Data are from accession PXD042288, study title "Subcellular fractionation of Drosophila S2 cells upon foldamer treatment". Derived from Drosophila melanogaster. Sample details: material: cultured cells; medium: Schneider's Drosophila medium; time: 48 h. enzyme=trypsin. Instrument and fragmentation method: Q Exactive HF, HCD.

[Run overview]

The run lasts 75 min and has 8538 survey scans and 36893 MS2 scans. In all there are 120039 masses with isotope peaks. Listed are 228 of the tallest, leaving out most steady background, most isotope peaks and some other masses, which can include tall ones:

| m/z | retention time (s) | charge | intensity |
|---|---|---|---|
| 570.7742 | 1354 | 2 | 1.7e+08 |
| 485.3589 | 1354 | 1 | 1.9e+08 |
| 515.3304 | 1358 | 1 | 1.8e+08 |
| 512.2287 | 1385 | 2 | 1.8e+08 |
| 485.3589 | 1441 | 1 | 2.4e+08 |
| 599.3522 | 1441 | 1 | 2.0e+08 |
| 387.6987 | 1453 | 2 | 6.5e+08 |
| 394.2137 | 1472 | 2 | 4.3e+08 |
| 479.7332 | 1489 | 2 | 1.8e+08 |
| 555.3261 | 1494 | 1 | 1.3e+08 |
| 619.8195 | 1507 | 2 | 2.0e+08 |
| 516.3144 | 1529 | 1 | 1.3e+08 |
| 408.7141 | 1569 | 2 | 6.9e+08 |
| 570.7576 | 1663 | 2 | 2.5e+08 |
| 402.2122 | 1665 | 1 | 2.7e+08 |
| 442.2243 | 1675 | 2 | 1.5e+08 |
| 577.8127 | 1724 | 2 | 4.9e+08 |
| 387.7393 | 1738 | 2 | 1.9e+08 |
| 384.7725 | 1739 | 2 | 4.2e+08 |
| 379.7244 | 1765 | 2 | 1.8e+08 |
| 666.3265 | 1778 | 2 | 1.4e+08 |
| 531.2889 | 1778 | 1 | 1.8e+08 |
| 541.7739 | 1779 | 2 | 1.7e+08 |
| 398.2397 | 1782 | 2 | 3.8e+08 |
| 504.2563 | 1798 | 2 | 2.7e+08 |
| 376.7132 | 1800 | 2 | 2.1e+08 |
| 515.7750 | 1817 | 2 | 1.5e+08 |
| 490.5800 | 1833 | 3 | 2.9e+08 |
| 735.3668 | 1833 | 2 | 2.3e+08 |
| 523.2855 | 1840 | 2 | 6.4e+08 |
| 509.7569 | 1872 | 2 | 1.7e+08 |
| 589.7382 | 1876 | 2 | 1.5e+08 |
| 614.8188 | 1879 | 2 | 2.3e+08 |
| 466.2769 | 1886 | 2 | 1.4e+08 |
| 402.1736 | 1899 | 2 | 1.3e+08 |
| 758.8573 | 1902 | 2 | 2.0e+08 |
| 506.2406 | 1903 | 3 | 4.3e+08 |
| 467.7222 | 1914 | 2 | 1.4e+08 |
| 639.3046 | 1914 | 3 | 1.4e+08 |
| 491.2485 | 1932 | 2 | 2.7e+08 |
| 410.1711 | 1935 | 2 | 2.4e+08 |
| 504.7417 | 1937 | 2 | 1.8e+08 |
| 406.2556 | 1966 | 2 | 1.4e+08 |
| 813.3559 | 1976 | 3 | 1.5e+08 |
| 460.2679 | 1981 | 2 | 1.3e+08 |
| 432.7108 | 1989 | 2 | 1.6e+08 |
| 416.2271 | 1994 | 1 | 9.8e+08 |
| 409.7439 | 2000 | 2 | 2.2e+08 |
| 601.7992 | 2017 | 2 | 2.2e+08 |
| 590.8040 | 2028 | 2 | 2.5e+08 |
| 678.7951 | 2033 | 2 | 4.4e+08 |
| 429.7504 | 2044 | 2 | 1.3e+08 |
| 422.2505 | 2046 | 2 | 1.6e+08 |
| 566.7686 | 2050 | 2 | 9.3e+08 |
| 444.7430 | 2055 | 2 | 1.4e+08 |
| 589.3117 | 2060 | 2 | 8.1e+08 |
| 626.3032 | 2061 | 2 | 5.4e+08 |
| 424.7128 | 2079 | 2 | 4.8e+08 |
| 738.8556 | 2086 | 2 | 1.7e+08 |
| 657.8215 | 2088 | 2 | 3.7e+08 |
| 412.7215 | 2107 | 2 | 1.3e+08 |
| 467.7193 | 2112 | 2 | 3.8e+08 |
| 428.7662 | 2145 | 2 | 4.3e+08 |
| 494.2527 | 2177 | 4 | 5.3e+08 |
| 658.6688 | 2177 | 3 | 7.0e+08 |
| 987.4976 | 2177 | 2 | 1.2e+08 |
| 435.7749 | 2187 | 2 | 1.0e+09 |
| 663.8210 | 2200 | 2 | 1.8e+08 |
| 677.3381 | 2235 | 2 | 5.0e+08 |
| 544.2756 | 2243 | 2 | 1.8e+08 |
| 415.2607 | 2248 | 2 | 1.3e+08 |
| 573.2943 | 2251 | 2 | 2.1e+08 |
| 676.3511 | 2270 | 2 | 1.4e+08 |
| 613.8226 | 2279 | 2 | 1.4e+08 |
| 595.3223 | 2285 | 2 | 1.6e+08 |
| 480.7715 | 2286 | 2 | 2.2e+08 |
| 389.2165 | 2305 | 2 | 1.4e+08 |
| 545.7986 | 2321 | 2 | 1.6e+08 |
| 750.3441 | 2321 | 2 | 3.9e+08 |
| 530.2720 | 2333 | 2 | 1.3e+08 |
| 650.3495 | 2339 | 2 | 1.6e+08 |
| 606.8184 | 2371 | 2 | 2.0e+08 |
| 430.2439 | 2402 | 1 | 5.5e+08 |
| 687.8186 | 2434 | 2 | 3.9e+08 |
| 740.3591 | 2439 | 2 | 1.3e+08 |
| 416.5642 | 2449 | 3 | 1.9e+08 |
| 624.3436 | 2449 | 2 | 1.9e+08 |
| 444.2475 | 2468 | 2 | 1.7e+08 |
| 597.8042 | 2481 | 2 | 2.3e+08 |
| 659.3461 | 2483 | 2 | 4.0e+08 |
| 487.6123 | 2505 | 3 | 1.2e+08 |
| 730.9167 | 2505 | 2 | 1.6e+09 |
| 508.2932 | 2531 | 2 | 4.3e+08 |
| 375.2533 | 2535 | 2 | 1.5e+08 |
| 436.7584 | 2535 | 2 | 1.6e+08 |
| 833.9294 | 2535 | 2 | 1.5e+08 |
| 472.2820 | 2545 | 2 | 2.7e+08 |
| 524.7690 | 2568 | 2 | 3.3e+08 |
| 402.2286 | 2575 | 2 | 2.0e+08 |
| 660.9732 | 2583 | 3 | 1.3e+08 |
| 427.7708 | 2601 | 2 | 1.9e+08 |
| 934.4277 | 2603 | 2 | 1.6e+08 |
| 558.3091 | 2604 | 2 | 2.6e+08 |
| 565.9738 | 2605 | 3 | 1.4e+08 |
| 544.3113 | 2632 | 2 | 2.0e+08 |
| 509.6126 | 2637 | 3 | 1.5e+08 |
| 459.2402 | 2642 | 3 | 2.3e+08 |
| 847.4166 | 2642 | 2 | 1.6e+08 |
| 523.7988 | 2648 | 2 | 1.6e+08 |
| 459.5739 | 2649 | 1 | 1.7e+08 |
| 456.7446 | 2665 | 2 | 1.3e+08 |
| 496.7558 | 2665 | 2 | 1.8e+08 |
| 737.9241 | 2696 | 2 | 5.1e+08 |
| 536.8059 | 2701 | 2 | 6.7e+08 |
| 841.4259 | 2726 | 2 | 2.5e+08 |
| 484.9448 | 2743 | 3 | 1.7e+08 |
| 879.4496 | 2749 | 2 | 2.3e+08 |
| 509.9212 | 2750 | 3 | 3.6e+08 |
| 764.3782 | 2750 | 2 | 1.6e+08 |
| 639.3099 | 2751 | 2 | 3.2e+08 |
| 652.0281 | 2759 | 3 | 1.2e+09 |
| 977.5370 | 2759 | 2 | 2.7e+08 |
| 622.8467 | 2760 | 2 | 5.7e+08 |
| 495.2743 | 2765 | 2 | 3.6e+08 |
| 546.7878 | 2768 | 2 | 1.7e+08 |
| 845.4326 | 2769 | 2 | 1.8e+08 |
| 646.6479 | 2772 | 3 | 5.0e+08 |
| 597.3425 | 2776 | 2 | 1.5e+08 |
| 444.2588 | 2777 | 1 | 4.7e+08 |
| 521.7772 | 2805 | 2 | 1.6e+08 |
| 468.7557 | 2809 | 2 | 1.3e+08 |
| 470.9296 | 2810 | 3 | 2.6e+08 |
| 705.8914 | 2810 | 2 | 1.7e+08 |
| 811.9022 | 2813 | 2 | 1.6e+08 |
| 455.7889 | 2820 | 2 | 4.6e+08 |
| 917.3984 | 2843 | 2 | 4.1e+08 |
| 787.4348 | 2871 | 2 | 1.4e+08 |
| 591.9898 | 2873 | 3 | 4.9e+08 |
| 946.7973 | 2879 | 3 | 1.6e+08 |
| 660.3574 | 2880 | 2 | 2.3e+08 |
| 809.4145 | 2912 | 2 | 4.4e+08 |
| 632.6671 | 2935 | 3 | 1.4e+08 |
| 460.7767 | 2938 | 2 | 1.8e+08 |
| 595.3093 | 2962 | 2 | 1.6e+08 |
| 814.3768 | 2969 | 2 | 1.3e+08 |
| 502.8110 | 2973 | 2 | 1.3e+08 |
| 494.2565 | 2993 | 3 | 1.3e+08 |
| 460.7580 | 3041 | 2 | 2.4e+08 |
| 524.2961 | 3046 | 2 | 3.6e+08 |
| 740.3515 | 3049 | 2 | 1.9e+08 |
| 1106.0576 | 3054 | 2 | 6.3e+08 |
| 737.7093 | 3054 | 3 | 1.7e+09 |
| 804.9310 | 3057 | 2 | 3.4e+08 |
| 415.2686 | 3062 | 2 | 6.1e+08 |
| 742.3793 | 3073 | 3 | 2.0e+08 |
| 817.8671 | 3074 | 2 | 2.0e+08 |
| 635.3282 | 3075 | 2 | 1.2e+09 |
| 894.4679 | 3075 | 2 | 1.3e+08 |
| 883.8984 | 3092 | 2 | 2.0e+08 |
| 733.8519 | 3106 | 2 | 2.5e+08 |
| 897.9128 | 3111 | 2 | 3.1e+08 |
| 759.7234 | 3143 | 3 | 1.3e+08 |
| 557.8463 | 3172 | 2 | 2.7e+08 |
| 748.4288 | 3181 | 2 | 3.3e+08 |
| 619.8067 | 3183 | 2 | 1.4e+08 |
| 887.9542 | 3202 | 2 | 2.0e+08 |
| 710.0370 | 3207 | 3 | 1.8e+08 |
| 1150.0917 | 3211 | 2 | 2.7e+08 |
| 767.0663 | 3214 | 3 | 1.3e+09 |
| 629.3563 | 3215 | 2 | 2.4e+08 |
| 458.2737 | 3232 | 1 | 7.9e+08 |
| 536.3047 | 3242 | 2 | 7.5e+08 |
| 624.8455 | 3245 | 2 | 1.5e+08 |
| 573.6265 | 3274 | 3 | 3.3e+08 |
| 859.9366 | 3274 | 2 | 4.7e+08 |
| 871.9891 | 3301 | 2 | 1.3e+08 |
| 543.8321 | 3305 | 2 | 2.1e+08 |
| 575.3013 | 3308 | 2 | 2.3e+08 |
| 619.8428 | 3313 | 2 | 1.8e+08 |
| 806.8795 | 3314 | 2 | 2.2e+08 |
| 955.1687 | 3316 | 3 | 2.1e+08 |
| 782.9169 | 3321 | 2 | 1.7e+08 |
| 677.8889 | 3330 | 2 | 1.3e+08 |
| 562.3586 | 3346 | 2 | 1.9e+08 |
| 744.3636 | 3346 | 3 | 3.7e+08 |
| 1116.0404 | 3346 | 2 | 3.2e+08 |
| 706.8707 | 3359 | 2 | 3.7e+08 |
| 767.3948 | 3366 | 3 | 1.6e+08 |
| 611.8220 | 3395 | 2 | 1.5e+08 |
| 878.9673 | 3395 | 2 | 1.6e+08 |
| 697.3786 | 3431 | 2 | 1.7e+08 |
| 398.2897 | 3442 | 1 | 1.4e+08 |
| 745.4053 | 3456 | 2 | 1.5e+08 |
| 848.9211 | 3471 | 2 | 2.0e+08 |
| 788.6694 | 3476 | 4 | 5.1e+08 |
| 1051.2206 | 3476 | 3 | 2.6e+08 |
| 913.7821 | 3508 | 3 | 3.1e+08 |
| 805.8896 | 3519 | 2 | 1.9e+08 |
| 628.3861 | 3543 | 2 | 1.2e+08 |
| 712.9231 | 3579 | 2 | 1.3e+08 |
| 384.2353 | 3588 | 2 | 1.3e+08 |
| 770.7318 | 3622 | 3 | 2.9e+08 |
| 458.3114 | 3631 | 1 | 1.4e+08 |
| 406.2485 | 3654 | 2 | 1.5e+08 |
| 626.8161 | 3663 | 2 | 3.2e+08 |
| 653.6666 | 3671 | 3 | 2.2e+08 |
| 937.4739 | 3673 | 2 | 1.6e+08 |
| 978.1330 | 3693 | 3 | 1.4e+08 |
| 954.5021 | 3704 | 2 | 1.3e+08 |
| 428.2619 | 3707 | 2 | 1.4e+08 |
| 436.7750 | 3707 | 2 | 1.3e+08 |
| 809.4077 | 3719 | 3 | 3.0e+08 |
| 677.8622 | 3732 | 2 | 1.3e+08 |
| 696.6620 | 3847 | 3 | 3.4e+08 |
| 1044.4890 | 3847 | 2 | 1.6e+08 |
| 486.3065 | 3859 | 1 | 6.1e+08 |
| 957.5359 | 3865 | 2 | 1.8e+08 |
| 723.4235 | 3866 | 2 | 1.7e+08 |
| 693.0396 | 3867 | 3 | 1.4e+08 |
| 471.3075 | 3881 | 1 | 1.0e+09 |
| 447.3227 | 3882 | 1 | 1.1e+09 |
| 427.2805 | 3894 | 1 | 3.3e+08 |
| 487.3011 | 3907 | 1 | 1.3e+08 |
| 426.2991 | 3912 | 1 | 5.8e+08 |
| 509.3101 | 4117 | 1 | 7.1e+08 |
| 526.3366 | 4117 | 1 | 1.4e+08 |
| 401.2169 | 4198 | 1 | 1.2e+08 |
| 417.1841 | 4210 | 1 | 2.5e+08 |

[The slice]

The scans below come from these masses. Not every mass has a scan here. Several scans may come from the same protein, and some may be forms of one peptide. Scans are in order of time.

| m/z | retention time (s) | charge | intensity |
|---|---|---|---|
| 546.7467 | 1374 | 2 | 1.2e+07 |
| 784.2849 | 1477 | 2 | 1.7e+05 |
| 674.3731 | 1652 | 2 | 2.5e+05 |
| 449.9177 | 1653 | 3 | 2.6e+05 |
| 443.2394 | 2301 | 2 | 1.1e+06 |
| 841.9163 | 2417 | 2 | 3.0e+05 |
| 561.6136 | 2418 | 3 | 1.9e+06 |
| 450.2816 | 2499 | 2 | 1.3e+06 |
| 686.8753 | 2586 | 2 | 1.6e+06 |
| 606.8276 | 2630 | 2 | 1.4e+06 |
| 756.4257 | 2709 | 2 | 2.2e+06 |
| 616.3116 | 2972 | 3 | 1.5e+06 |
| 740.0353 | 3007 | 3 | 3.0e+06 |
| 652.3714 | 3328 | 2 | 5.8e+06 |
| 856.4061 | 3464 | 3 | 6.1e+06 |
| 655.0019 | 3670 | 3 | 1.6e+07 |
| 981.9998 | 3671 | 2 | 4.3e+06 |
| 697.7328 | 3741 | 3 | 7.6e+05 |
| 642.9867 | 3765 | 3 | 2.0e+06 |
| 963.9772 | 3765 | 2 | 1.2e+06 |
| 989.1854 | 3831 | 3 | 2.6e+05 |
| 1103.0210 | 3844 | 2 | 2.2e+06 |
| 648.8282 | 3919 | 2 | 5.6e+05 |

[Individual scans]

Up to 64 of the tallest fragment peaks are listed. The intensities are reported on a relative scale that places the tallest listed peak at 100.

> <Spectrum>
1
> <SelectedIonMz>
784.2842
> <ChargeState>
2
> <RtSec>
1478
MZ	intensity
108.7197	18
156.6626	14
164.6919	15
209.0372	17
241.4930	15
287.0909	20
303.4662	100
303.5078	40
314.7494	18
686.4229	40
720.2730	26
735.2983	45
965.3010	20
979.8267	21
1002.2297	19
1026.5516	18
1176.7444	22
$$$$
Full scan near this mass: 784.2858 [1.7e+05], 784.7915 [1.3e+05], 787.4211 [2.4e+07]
Peaks accounted for: -
Call: none found

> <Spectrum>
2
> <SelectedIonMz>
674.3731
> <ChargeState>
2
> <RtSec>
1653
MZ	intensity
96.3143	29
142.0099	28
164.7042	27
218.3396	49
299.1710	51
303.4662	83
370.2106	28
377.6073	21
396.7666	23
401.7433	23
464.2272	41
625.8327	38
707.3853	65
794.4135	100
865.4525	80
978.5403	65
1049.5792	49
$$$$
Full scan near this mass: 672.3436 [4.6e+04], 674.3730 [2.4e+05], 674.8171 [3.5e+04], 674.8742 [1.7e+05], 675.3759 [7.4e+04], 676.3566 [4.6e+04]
Peaks accounted for:
* 707.3853 = y7
* 794.4135 = y8 +S
* 865.4525 = y9 +A
* 978.5403 = y10 +L
* 1049.5792 = y11 +A
* 299.1710 = b3 +VAQ
* 370.2106 = b4 +A
* 464.2272 = internal PASAH
Call: VAQALASPASAHPK
Posterior probability: 90%
Close rivals: none
Source protein: FI18181p1 (CG6522-RA, H1UUM7)

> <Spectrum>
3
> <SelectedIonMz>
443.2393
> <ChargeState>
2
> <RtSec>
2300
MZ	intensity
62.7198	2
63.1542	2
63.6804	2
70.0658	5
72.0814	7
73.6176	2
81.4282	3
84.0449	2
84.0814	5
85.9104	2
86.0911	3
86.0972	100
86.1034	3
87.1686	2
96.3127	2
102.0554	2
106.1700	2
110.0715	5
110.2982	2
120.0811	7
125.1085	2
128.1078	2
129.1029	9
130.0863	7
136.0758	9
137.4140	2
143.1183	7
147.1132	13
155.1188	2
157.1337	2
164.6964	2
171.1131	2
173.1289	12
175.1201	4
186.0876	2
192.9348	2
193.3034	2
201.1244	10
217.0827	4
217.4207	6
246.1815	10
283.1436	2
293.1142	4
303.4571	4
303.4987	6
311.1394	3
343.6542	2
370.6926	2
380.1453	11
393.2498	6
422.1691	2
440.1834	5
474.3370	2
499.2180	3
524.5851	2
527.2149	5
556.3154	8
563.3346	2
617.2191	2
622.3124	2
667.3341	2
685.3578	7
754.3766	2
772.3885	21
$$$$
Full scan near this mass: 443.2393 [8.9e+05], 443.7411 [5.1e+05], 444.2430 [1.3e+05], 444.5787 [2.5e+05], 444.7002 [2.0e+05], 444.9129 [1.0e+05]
Peaks accounted for:
* 147.1132 = y1 +K
* 246.1815 = y2 +V
* 393.2498 = y3 +F
* 556.3154 = y4 +Y
* 685.3578 = y5 +E
* 772.3885 = y6 +S
* 201.1244 = b2 +LS
* 129.1029 = y1-H2O
* 130.0863 = y1-NH3
* 754.3766 = y6-H2O
* 173.1289 = a2
* 217.0827 = internal SE
* 283.1436 = internal YF-CO
* 293.1142 = internal EY
* 311.1394 = internal YF
* 380.1453 = internal SEY
* 422.1691 = internal EYF-H2O
* 440.1834 = internal EYF
* 527.2149 = internal SEYF
* 72.0814 = immonium V
* 84.0449 = immonium E-H2O
* 84.0814 = immonium K-NH3
* 86.0972 = immonium L/I
* 102.0554 = immonium E
* 120.0811 = immonium F
* 136.0758 = immonium Y
Call: LSEYFVK
Posterior probability: 99%
Close rivals: none
Source protein: Lethal (3) 80Fj, isoform A (l(3)80Fj, Q7PLL6)

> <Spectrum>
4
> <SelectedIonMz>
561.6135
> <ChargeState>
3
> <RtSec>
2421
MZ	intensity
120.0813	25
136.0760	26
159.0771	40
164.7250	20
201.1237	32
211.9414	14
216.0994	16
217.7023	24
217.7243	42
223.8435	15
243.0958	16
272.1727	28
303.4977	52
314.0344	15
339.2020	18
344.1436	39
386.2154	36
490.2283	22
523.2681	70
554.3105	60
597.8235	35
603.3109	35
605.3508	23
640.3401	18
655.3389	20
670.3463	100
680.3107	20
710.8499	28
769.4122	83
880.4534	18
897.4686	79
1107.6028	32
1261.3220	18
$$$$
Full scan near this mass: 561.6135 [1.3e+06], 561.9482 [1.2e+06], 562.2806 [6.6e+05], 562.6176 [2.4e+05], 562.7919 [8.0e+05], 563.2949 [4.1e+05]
Peaks accounted for:
* 272.1727 = y2 +PR
* 386.2154 = y3 +N
* 523.2681 = y4 +H
* 670.3463 = y5 +F
* 769.4122 = y6 +V
* 897.4686 = y7 +Q
* 1107.6028 = y9 +PL
* 554.3105 = y9++
* 597.8235 = y10++ +S
* 655.3389 = y11++ +D
* 159.0771 = b2 +TG
* 880.4534 = y7-NH3
* 710.8499 = y12-NH3++
* 216.0994 = internal SQ
* 339.2020 = internal PLQ
* 120.0813 = immonium F
Call: TGSQDSPLQVFHNPR
Posterior probability: 99%
Close rivals: none
Source protein: Elongator complex protein 4 (Elp4, Q9VMQ7)

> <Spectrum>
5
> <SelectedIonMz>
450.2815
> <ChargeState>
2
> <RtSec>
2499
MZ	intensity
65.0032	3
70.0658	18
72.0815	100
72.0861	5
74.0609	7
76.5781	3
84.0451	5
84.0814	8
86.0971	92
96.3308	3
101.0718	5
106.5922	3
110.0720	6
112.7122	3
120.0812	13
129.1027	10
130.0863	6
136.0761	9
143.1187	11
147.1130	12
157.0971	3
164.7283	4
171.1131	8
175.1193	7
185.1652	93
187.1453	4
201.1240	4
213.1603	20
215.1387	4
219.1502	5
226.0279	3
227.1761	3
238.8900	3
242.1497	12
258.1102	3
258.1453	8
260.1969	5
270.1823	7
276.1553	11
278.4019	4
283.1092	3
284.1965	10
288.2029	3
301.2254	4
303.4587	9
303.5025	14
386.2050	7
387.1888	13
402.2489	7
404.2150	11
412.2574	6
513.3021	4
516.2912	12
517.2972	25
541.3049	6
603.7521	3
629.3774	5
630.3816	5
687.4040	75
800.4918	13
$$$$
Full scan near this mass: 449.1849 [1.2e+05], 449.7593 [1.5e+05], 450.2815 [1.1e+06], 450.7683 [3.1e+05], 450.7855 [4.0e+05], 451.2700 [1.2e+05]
Peaks accounted for:
* 147.1130 = y1 +K
* 276.1553 = y2 +E
* 404.2150 = y3 +Q
* 517.2972 = y4 +L
* 630.3816 = y5 +I
* 687.4040 = y6 +G
* 800.4918 = y7 +L
* 213.1603 = b2 +VL
* 270.1823 = b3 +G
* 129.1027 = y1-H2O
* 130.0863 = y1-NH3
* 258.1453 = y2-H2O
* 386.2050 = y3-H2O
* 387.1888 = y3-NH3
* 185.1652 = a2
* 143.1187 = internal LG-CO
* 171.1131 = internal LG
* 227.1761 = internal IL
* 242.1497 = internal LQ
* 258.1102 = internal QE
* 284.1965 = internal LGI
* 412.2574 = internal GILQ
* 72.0815 = immonium V
* 84.0451 = immonium E-H2O
* 84.0814 = immonium K-NH3
* 86.0971 = immonium L/I
* 101.0718 = immonium Q
Call: VLGILQEK
Posterior probability: 99%
Close rivals: none
Source protein: FI18181p1 (CG6522-RA, H1UUM7)

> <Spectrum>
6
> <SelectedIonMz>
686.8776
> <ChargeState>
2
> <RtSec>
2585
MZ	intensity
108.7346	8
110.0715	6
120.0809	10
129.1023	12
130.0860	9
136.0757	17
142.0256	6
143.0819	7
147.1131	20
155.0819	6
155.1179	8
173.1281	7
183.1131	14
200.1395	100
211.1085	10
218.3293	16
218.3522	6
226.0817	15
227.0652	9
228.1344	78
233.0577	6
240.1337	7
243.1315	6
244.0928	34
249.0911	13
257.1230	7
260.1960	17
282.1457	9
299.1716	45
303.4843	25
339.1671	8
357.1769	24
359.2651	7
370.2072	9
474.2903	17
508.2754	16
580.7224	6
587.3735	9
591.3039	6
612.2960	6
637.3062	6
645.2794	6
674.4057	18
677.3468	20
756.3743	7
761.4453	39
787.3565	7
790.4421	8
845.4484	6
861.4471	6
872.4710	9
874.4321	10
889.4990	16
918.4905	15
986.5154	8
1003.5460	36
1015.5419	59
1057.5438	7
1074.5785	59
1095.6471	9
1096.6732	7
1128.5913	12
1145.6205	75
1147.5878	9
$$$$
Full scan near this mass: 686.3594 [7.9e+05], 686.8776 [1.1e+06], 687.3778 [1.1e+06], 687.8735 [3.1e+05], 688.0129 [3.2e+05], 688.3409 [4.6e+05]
Peaks accounted for:
* 147.1131 = y1 +K
* 260.1960 = y2 +L
* 359.2651 = y3 +V
* 474.2903 = y4 +D
* 587.3735 = y5 +I
* 674.4057 = y6 +S
* 761.4453 = y7 +S
* 889.4990 = y8 +Q
* 1003.5460 = y9 +N
* 1074.5785 = y10 +A
* 1145.6205 = y11 +A
* 228.1344 = b2 +NL
* 299.1716 = b3 +A
* 370.2072 = b4 +A
* 129.1023 = y1-H2O
* 130.0860 = y1-NH3
* 872.4710 = y8-NH3
* 986.5154 = y9-NH3
* 1057.5438 = y10-NH3
* 1128.5913 = y11-NH3
* 211.1085 = b2-NH3
* 282.1457 = b3-NH3
* 200.1395 = a2
* 143.0819 = internal AA
* 257.1230 = internal AAN
Call: NLAANQSSIDVLK
Posterior probability: 99%
Close rivals: none
Source protein: Lethal (3) 80Fj, isoform A (l(3)80Fj, Q7PLL6)

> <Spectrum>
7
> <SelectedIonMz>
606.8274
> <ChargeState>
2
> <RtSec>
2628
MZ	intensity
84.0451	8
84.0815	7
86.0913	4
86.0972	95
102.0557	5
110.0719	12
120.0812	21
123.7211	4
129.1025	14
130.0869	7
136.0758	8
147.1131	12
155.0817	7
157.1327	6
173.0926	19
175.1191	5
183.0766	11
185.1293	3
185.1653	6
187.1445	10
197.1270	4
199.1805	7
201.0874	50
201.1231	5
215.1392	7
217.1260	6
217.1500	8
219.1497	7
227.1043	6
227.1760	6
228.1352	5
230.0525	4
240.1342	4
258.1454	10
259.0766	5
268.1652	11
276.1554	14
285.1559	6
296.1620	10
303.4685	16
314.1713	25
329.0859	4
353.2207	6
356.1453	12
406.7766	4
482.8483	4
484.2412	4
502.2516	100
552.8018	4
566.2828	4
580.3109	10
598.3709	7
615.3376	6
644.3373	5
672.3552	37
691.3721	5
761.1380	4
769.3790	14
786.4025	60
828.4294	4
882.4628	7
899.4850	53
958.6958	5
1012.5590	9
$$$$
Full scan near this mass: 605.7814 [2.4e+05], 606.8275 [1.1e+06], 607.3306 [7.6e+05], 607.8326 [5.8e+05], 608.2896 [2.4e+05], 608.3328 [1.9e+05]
Peaks accounted for:
* 147.1131 = y1 +K
* 276.1554 = y2 +E
* 502.2516 = y4 +PE
* 615.3376 = y5 +L
* 672.3552 = y6 +G
* 786.4025 = y7 +N
* 899.4850 = y8 +L
* 201.0874 = b2 +EA
* 314.1713 = b3 +I
* 129.1025 = y1-H2O
* 130.0869 = y1-NH3
* 258.1454 = y2-H2O
* 484.2412 = y4-H2O
* 769.3790 = y7-NH3
* 882.4628 = y8-NH3
* 183.0766 = b2-H2O
* 296.1620 = b3-H2O
* 580.3109 = b6-H2O
* 102.0557 = a1
* 173.0926 = a2
* 157.1327 = internal AI-CO
* 185.1293 = internal AI
* 199.1805 = internal IL-CO
* 227.1043 = internal PE
* 227.1760 = internal IL
* 228.1352 = internal LN
* 268.1652 = internal GLP
* 285.1559 = internal LNG
* 356.1453 = internal PEE
* 84.0451 = immonium E-H2O
* 84.0815 = immonium K-NH3
* 86.0972 = immonium L/I
Call: EAILNGLPEEK
Posterior probability: 99%
Close rivals: none
Source protein: Lethal (3) 80Fj, isoform A (l(3)80Fj, Q7PLL6)

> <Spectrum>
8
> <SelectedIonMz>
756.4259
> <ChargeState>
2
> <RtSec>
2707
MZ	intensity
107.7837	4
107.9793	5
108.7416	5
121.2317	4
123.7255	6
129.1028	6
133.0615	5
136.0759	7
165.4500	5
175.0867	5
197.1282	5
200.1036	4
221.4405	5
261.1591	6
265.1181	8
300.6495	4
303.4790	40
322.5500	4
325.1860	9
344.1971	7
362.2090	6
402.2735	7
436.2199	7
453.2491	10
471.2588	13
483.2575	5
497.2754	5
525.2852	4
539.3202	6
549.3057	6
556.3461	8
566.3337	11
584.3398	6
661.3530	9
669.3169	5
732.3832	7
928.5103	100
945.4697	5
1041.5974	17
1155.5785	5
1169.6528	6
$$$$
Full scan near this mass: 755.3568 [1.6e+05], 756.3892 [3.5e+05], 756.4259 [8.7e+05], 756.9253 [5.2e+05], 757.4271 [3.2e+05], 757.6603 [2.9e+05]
Peaks accounted for:
* 402.2735 = y4
* 661.3530 = y7 +GSD
* 732.3832 = y8 +A
* 928.5103 = y10 +PV
* 1041.5974 = y11 +I
* 1169.6528 = y12 +Q
* 471.2588 = b5
* 584.3398 = b6 +I
* 129.1028 = y1-H2O
* 325.1860 = b4-H2O
* 453.2491 = b5-H2O
* 566.3337 = b6-H2O
* 556.3461 = a6
* 197.1282 = internal PV
* 200.1036 = internal AQ
Call: LGTAQIPVAGSDAALK
Posterior probability: 90%
Close rivals: none
Source protein: FI18181p1 (CG6522-RA, H1UUM7)

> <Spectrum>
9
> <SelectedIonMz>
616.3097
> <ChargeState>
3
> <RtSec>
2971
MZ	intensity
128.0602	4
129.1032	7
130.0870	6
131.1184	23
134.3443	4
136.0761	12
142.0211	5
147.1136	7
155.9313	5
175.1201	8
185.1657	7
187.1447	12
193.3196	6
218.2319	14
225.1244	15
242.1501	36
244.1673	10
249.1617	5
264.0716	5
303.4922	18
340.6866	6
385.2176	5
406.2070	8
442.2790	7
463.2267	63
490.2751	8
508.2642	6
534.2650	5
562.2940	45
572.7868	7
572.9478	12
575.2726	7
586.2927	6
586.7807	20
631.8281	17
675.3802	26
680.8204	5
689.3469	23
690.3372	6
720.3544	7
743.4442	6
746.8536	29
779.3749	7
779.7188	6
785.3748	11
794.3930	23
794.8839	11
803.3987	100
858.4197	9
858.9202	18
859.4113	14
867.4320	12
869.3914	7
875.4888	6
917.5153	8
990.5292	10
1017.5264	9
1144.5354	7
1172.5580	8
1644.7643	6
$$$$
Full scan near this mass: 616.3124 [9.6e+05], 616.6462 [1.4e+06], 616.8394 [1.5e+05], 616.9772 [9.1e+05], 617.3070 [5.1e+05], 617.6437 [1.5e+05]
Peaks accounted for: -
Call: no peptide assigned

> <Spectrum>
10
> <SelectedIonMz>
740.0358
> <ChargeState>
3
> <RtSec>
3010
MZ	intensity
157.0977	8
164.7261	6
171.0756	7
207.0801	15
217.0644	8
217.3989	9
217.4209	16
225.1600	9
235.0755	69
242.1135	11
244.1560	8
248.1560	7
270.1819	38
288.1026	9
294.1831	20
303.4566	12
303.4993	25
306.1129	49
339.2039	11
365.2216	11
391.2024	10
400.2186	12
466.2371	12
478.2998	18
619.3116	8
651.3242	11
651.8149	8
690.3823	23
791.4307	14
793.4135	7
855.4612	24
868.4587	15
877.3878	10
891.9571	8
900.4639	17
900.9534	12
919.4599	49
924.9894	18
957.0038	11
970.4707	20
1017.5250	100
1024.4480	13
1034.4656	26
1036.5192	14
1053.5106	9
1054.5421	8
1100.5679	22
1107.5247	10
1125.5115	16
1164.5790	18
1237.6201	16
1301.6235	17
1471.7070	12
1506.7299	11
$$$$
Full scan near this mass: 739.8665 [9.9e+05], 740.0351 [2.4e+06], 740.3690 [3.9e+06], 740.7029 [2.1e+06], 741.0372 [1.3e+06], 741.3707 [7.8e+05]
Peaks accounted for:
* 294.1831 = y2 +FK
* 365.2216 = y3 +A
* 478.2998 = y4 +L
* 690.3823 = y6 +PD
* 791.4307 = y7 +T
* 1017.5250 = y9 +PE
* 1164.5790 = y10 +M[Oxidation]
* 1301.6235 = y11 +H
* 651.3242 = y11++
* 1471.7070 = y13 +AV
* 900.4639 = y16++ +NTL
* 957.0038 = y17++ +I
* 235.0755 = b2 +M[Oxidation]S
* 306.1129 = b3 +A
* 1054.5421 = b10
* 1100.5679 = y10-CH4SO
* 1237.6201 = y11-CH4SO
* 868.4587 = y16-CH4SO++
* 891.9571 = y16-NH3++
* 171.0756 = b2-CH4SO
* 217.0644 = b2-H2O
* 242.1135 = b3-CH4SO
* 288.1026 = b3-H2O
* 1036.5192 = b10-H2O
* 207.0801 = a2
* 400.2186 = internal AINT
Call: M[Oxidation]SAINTLAVHM[Oxidation]PETPDLAFK
Posterior probability: 99%
Close rivals: none
Source protein: Elongator complex protein 4 (Elp4, Q9VMQ7)

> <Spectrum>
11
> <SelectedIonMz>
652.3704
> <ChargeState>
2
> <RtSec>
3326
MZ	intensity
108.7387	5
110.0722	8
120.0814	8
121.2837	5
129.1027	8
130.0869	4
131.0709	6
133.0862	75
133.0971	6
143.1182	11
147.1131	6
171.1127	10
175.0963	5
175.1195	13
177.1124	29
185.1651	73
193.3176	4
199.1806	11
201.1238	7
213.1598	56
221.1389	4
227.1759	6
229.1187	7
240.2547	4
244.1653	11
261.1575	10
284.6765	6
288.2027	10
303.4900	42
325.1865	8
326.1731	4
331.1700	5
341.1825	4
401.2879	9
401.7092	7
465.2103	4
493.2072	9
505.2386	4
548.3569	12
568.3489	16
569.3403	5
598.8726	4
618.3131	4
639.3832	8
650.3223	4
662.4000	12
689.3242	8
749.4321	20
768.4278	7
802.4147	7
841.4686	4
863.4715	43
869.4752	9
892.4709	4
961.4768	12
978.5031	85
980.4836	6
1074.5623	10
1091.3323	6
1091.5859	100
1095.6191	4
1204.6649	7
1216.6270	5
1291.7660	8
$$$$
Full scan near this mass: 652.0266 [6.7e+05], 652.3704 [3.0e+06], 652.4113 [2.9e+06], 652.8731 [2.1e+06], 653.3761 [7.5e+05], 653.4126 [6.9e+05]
Peaks accounted for:
* 175.1195 = y1 +R
* 288.2027 = y2 +L
* 401.2879 = y3 +I
* 548.3569 = y4 +F
* 662.4000 = y5 +N
* 749.4321 = y6 +S
* 863.4715 = y7 +N
* 978.5031 = y8 +D
* 1091.5859 = y9 +L
* 1204.6649 = y10 +L
* 213.1598 = b2 +VL
* 961.4768 = y8-NH3
* 1074.5623 = y9-NH3
* 185.1651 = a2
* 199.1806 = internal LL-CO
* 201.1238 = internal LD-CO
* 227.1759 = internal LL
* 229.1187 = internal LD
* 120.0814 = immonium F
Call: VLLDNSNFILR
Posterior probability: 99%
Close rivals: none
Source protein: Signal recognition particle 14 kDa protein (Srp14-RB, C7LAA2)

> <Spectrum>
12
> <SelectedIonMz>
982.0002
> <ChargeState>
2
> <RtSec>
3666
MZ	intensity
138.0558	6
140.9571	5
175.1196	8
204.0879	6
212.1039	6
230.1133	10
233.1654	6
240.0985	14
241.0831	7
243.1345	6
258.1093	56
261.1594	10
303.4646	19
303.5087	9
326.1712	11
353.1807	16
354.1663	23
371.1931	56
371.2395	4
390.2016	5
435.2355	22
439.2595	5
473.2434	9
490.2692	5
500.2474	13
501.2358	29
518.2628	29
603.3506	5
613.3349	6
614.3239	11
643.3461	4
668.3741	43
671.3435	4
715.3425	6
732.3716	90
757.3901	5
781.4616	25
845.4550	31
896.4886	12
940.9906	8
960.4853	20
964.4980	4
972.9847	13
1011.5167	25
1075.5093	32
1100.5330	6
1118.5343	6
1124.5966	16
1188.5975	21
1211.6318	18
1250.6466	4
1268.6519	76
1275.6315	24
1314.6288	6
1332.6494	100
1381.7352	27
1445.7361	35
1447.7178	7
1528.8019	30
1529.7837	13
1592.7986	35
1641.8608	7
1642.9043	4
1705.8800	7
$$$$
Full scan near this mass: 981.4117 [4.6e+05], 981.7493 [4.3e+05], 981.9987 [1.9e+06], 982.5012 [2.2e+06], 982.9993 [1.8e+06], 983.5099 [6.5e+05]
Peaks accounted for:
* 175.1196 = y1 +R
* 435.2355 = y3 +M[Oxidation]L
* 732.3716 = y6 +PAE
* 845.4550 = y7 +I
* 960.4853 = y8 +D
* 1075.5093 = y9 +D
* 1188.5975 = y10 +L
* 1275.6315 = y11 +S
* 1332.6494 = y12 +G
* 1445.7361 = y13 +L
* 1592.7986 = y14 +F
* 1705.8800 = y15 +I
* 258.1093 = b2 +QE
* 371.1931 = b3 +I
* 518.2628 = b4 +F
* 1118.5343 = b10
* 371.2395 = y3-CH4SO
* 668.3741 = y6-CH4SO
* 715.3425 = y6-NH3
* 781.4616 = y7-CH4SO
* 896.4886 = y8-CH4SO
* 1011.5167 = y9-CH4SO
* 1124.5966 = y10-CH4SO
* 1211.6318 = y11-CH4SO
* 1268.6519 = y12-CH4SO
* 1314.6288 = y12-H2O
* 1381.7352 = y13-CH4SO
* 1528.8019 = y14-CH4SO
* 240.0985 = b2-H2O
* 241.0831 = b2-NH3
* 353.1807 = b3-H2O
* 354.1663 = b3-NH3
* 500.2474 = b4-H2O
* 501.2358 = b4-NH3
* 613.3349 = b5-H2O
* 614.3239 = b5-NH3
* 671.3435 = b6-NH3
* 757.3901 = b7-H2O
* 1100.5330 = b10-H2O
* 230.1133 = a2
* 490.2692 = a4
* 972.9847 = prec-H2O++
* 233.1654 = internal IF-CO
* 243.1345 = internal EI
* 261.1594 = internal IF
* 326.1712 = internal DIP
* 390.2016 = internal EIF
Call: QEIFLGSLDDIPAEM[Oxidation]LR
Posterior probability: 99%
Close rivals: none
Source protein: Elongator complex protein 4 (Elp4, Q9VMQ7)

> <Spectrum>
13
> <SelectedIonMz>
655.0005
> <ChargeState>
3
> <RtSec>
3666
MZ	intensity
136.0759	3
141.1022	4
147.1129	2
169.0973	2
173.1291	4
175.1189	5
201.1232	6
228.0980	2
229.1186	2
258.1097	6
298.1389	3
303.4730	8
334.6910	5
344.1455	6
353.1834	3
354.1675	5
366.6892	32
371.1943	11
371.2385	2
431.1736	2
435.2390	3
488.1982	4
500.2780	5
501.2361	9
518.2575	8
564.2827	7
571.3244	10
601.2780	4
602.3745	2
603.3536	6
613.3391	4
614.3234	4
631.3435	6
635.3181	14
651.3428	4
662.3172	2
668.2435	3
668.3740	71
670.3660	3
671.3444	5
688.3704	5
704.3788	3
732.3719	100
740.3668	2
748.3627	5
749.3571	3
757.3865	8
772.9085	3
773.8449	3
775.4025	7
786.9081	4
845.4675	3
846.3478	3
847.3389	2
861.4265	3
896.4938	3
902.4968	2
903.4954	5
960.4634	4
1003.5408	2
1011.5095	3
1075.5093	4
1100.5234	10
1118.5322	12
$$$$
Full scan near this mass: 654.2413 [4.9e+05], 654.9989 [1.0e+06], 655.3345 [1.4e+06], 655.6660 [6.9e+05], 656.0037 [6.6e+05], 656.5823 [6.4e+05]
Same neutral mass as scan 12, in a different charge state and at about the same time. Shared peaks include that scan's b4, b10, y1, y3, y6, y7, y8 and y9.
Peaks accounted for:
* 175.1189 = y1 +R
* 435.2390 = y3 +M[Oxidation]L
* 564.2827 = y4 +E
* 635.3181 = y5 +A
* 732.3719 = y6 +P
* 366.6892 = y6++
* 845.4675 = y7 +I
* 960.4634 = y8 +D
* 1075.5093 = y9 +D
* 258.1097 = b2 +QE
* 371.1943 = b3 +I
* 518.2575 = b4 +F
* 631.3435 = b5 +L
* 688.3704 = b6 +G
* 775.4025 = b7 +S
* 1118.5322 = b10 +LDD
* 371.2385 = y3-CH4SO
* 571.3244 = y5-CH4SO
* 668.3740 = y6-CH4SO
* 334.6910 = y6-CH4SO++
* 1011.5095 = y9-CH4SO
* 353.1834 = b3-H2O
* 354.1675 = b3-NH3
* 501.2361 = b4-NH3
* 613.3391 = b5-H2O
* 614.3234 = b5-NH3
* 670.3660 = b6-H2O
* 671.3444 = b6-NH3
* 757.3865 = b7-H2O
* 1100.5234 = b10-H2O
* 603.3536 = a5
* 141.1022 = internal PA-CO
* 169.0973 = internal PA
* 173.1291 = internal SL-CO
* 201.1232 = internal SL
* 229.1186 = internal LD
* 298.1389 = internal PAE
* 344.1455 = internal LDD
Call: QEIFLGSLDDIPAEM[Oxidation]LR
Posterior probability: 99%
Close rivals: none
Source protein: Elongator complex protein 4 (Elp4, Q9VMQ7)

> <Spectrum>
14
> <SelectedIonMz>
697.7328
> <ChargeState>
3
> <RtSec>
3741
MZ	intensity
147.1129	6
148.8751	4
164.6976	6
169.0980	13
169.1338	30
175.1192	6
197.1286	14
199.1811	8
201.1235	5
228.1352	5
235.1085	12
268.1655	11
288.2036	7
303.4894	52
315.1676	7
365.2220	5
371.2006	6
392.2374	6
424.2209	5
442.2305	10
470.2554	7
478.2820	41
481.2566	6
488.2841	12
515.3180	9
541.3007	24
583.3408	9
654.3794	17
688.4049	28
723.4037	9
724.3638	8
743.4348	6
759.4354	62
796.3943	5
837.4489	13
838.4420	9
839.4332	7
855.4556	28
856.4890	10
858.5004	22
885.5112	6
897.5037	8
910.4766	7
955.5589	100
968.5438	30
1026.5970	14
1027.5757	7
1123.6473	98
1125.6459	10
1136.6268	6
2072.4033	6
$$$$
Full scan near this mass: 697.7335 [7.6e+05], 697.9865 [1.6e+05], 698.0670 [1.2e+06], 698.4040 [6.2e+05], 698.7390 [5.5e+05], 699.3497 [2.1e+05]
Peaks accounted for:
* 175.1192 = y1 +R
* 288.2036 = y2 +L
* 488.2841 = y4 +AE
* 688.4049 = y6 +SL
* 759.4354 = y7 +A
* 858.5004 = y8 +V
* 955.5589 = y9 +P
* 478.2820 = y9++
* 1026.5970 = y10 +A
* 1123.6473 = y11 +P
* 169.0980 = b2 +AP
* 442.2305 = b5 +SSV
* 541.3007 = b6 +V
* 654.3794 = b7 +I
* 855.4556 = b9 +SN
* 968.5438 = b10 +I
* 1136.6268 = b12 +PA
* 424.2209 = b5-H2O
* 723.4037 = b8-H2O
* 837.4489 = b9-H2O
* 838.4420 = b9-NH3
* 228.1352 = a3
* 169.1338 = internal PV-CO
* 197.1286 = internal PV
* 201.1235 = internal IS
* 268.1655 = internal APV
* 315.1676 = internal ISN
* 365.2220 = internal PAPV
Call: APSSVVISNIPAPVASLAELR
Posterior probability: 99%
Close rivals: none
Source protein: FI18181p1 (CG6522-RA, H1UUM7)

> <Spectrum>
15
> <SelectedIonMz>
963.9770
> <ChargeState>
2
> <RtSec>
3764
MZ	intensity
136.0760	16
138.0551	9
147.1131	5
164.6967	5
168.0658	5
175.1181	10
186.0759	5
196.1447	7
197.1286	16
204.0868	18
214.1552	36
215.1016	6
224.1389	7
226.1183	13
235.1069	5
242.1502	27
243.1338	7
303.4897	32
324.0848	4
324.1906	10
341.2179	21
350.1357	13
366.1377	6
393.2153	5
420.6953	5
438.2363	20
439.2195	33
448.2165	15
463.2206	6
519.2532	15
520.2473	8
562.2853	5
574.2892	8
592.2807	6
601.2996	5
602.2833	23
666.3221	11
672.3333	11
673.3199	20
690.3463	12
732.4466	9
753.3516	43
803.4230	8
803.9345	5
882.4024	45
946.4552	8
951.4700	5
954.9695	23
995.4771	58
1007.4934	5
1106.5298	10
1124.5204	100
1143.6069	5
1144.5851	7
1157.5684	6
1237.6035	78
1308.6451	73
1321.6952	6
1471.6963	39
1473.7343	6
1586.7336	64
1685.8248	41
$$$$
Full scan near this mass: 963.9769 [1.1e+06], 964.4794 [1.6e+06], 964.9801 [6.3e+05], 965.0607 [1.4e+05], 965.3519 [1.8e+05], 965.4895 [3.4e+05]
Peaks accounted for:
* 175.1181 = y1 +R
* 448.2165 = y4 +GSE
* 519.2532 = y5 +A
* 666.3221 = y6 +F
* 753.3516 = y7 +S
* 882.4024 = y8 +E
* 995.4771 = y9 +L
* 1124.5204 = y10 +E
* 1237.6035 = y11 +I
* 1308.6451 = y12 +A
* 1471.6963 = y13 +Y
* 1586.7336 = y14 +D
* 242.1502 = b2 +QL
* 341.2179 = b3 +V
* 690.3463 = b6 +DYA
* 803.4230 = b7 +I
* 224.1389 = b2-H2O
* 324.1906 = b3-NH3
* 438.2363 = b4-H2O
* 439.2195 = b4-NH3
* 601.2996 = b5-H2O
* 602.2833 = b5-NH3
* 672.3333 = b6-H2O
* 673.3199 = b6-NH3
* 1157.5684 = b10-NH3
* 214.1552 = a2
* 954.9695 = prec-H2O++
* 215.1016 = internal VD
* 235.1069 = internal YA
* 243.1338 = internal IE
* 350.1357 = internal DYA
* 463.2206 = internal DYAI
* 136.0760 = immonium Y
Call: QLVDYAIELESFAGSER
Posterior probability: 99%
Close rivals: none
Source protein: Elongator complex protein 4 (Elp4, Q9VMQ7)

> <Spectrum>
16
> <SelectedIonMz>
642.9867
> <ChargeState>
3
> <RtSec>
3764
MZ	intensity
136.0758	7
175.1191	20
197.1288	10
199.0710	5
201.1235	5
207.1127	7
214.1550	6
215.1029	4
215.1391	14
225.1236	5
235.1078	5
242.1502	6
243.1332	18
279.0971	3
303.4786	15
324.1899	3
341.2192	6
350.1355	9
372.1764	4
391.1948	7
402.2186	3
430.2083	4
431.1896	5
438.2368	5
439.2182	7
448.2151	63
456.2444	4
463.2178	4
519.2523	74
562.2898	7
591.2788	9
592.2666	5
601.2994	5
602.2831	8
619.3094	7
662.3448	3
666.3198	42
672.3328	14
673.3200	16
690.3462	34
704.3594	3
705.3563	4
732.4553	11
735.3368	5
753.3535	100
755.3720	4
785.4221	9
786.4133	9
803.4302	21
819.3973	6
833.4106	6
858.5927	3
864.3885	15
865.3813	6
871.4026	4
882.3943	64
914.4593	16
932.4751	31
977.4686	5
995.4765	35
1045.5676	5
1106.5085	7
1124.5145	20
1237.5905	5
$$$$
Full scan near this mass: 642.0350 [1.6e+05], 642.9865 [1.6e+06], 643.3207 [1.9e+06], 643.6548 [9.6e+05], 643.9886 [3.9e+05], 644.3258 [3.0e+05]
The same neutral mass as scan 15, at another charge and at about the same time. Recurring here: that scan's y1, y4, y5, y6, y7, y8, y9 and y10.
Peaks accounted for:
* 175.1191 = y1 +R
* 391.1948 = y3 +SE
* 448.2151 = y4 +G
* 519.2523 = y5 +A
* 666.3198 = y6 +F
* 753.3535 = y7 +S
* 882.3943 = y8 +E
* 995.4765 = y9 +L
* 1124.5145 = y10 +E
* 242.1502 = b2 +QL
* 341.2192 = b3 +V
* 456.2444 = b4 +D
* 619.3094 = b5 +Y
* 690.3462 = b6 +A
* 803.4302 = b7 +I
* 932.4751 = b8 +E
* 1045.5676 = b9 +L
* 430.2083 = y4-H2O
* 431.1896 = y4-NH3
* 735.3368 = y7-H2O
* 864.3885 = y8-H2O
* 977.4686 = y9-H2O
* 1106.5085 = y10-H2O
* 225.1236 = b2-NH3
* 324.1899 = b3-NH3
* 438.2368 = b4-H2O
* 439.2182 = b4-NH3
* 601.2994 = b5-H2O
* 602.2831 = b5-NH3
* 672.3328 = b6-H2O
* 673.3200 = b6-NH3
* 785.4221 = b7-H2O
* 914.4593 = b8-H2O
* 214.1550 = a2
* 207.1127 = internal YA-CO
* 215.1029 = internal VD
* 215.1391 = internal IE-CO
* 235.1078 = internal YA
* 243.1332 = internal IE
* 279.0971 = internal DY
* 350.1355 = internal DYA
* 372.1764 = internal ELE
* 463.2178 = internal DYAI
* 136.0758 = immonium Y
Call: QLVDYAIELESFAGSER
Posterior probability: 99%
Close rivals: none
Source protein: Elongator complex protein 4 (Elp4, Q9VMQ7)

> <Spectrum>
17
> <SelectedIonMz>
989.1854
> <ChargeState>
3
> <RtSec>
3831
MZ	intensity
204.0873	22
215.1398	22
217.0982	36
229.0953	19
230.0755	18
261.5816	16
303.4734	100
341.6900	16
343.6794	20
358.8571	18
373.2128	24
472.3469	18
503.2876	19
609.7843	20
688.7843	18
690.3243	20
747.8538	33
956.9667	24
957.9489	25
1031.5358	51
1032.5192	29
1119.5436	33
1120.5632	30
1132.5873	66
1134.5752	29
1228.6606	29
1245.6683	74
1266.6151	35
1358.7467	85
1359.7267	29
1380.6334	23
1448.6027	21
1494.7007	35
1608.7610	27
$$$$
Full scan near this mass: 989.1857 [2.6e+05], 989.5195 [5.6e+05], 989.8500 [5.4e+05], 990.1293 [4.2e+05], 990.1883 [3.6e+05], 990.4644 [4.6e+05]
Peaks accounted for:
* 472.3469 = y4
* 1031.5358 = y9
* 1132.5873 = y10 +T
* 1245.6683 = y11 +L
* 1358.7467 = y12 +I
* 1119.5436 = b10
* 1266.6151 = b11 +F
* 1494.7007 = b13 +NN
* 747.8538 = b13++
* 215.1398 = internal LT
* 229.0953 = internal NN
Call: YIASGHVYDLFNNIILTNNTDDLIVK
Posterior probability: 90%
Close rivals: none
Source protein: Lethal (3) 80Fj, isoform A (l(3)80Fj, Q7PLL6)

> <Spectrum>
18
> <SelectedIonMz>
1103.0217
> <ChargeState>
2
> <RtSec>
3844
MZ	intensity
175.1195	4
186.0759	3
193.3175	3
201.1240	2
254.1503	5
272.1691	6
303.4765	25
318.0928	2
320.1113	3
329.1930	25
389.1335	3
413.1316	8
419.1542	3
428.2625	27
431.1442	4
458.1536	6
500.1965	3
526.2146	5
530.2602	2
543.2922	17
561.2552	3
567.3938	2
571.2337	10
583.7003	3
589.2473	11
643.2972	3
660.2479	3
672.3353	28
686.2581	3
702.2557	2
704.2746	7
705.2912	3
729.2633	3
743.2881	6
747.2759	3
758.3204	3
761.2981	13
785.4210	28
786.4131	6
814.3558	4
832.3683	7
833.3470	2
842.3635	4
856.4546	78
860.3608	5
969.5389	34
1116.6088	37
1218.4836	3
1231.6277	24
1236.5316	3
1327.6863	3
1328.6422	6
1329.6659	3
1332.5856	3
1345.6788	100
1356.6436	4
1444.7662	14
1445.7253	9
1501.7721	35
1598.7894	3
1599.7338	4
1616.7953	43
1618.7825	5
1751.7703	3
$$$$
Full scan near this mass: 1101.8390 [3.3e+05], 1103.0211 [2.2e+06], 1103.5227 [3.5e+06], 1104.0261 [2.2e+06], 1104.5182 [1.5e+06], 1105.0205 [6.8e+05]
Peaks accounted for: -
Call: no reliable match

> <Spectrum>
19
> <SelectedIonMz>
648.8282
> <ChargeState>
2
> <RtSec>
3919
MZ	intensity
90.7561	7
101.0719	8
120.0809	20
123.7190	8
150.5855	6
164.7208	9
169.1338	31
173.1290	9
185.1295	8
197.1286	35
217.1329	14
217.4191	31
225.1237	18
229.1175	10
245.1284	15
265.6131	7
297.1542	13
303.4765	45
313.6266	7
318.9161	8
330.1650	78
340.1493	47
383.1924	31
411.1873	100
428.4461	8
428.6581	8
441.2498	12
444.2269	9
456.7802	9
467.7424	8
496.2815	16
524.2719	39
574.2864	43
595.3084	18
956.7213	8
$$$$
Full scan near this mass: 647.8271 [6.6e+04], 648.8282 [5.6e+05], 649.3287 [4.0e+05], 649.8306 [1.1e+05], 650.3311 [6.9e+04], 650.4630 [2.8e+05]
Peaks accounted for: -
Call: not identified

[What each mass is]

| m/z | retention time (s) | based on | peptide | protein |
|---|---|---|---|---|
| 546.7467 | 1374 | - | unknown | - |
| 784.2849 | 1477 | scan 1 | unknown | - |
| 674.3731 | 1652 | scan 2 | VAQALASPASAHPK | FI18181p1 (H1UUM7) |
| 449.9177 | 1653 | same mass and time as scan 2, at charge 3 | VAQALASPASAHPK | FI18181p1 (H1UUM7) |
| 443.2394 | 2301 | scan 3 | LSEYFVK | l(3)80Fj |
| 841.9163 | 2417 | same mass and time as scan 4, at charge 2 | TGSQDSPLQVFHNPR | Elp4 |
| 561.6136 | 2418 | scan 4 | TGSQDSPLQVFHNPR | Elp4 |
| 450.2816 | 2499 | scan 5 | VLGILQEK | FI18181p1 (H1UUM7) |
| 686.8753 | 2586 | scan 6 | NLAANQSSIDVLK | l(3)80Fj |
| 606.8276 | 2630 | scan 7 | EAILNGLPEEK | l(3)80Fj |
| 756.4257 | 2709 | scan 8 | LGTAQIPVAGSDAALK | FI18181p1 (H1UUM7) |
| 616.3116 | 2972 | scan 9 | unknown | - |
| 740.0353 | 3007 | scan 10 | M[Oxidation]SAINTLAVHM[Oxidation]PETPDLAFK | Elp4 |
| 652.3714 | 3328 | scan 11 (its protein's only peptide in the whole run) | VLLDNSNFILR | Srp14-RB (rests on one peptide) |
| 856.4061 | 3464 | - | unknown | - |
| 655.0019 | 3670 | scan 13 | QEIFLGSLDDIPAEM[Oxidation]LR | Elp4 |
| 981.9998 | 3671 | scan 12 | QEIFLGSLDDIPAEM[Oxidation]LR | Elp4 |
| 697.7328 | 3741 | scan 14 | APSSVVISNIPAPVASLAELR | FI18181p1 (H1UUM7) |
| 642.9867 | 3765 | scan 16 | QLVDYAIELESFAGSER | Elp4 |
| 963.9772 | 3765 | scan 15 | QLVDYAIELESFAGSER | Elp4 |
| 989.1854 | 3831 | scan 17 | YIASGHVYDLFNNIILTNNTDDLIVK | l(3)80Fj |
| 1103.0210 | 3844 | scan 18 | unknown | - |
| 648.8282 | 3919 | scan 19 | unknown | - |

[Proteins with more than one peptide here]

- Scans 2, 5, 8 and 14: 4 peptides of FI18181p1 (CG6522-RA, H1UUM7). These scans cover residues 166-181, 279-292, 343-350 and 474-494 of its 851 residues.
- Scans 3, 6, 7 and 17: 4 peptides of Lethal (3) 80Fj, isoform A (l(3)80Fj, Q7PLL6). These scans cover residues 220-226, 2229-2239, 2415-2440 and 2537-2549 of its 2630 residues.
- Scans 4, 10, 12, 13, 15 and 16: 4 peptides of Elongator complex protein 4 (Elp4, Q9VMQ7). These scans cover residues 75-91, 240-254, 341-357 and 375-394 of its 437 residues.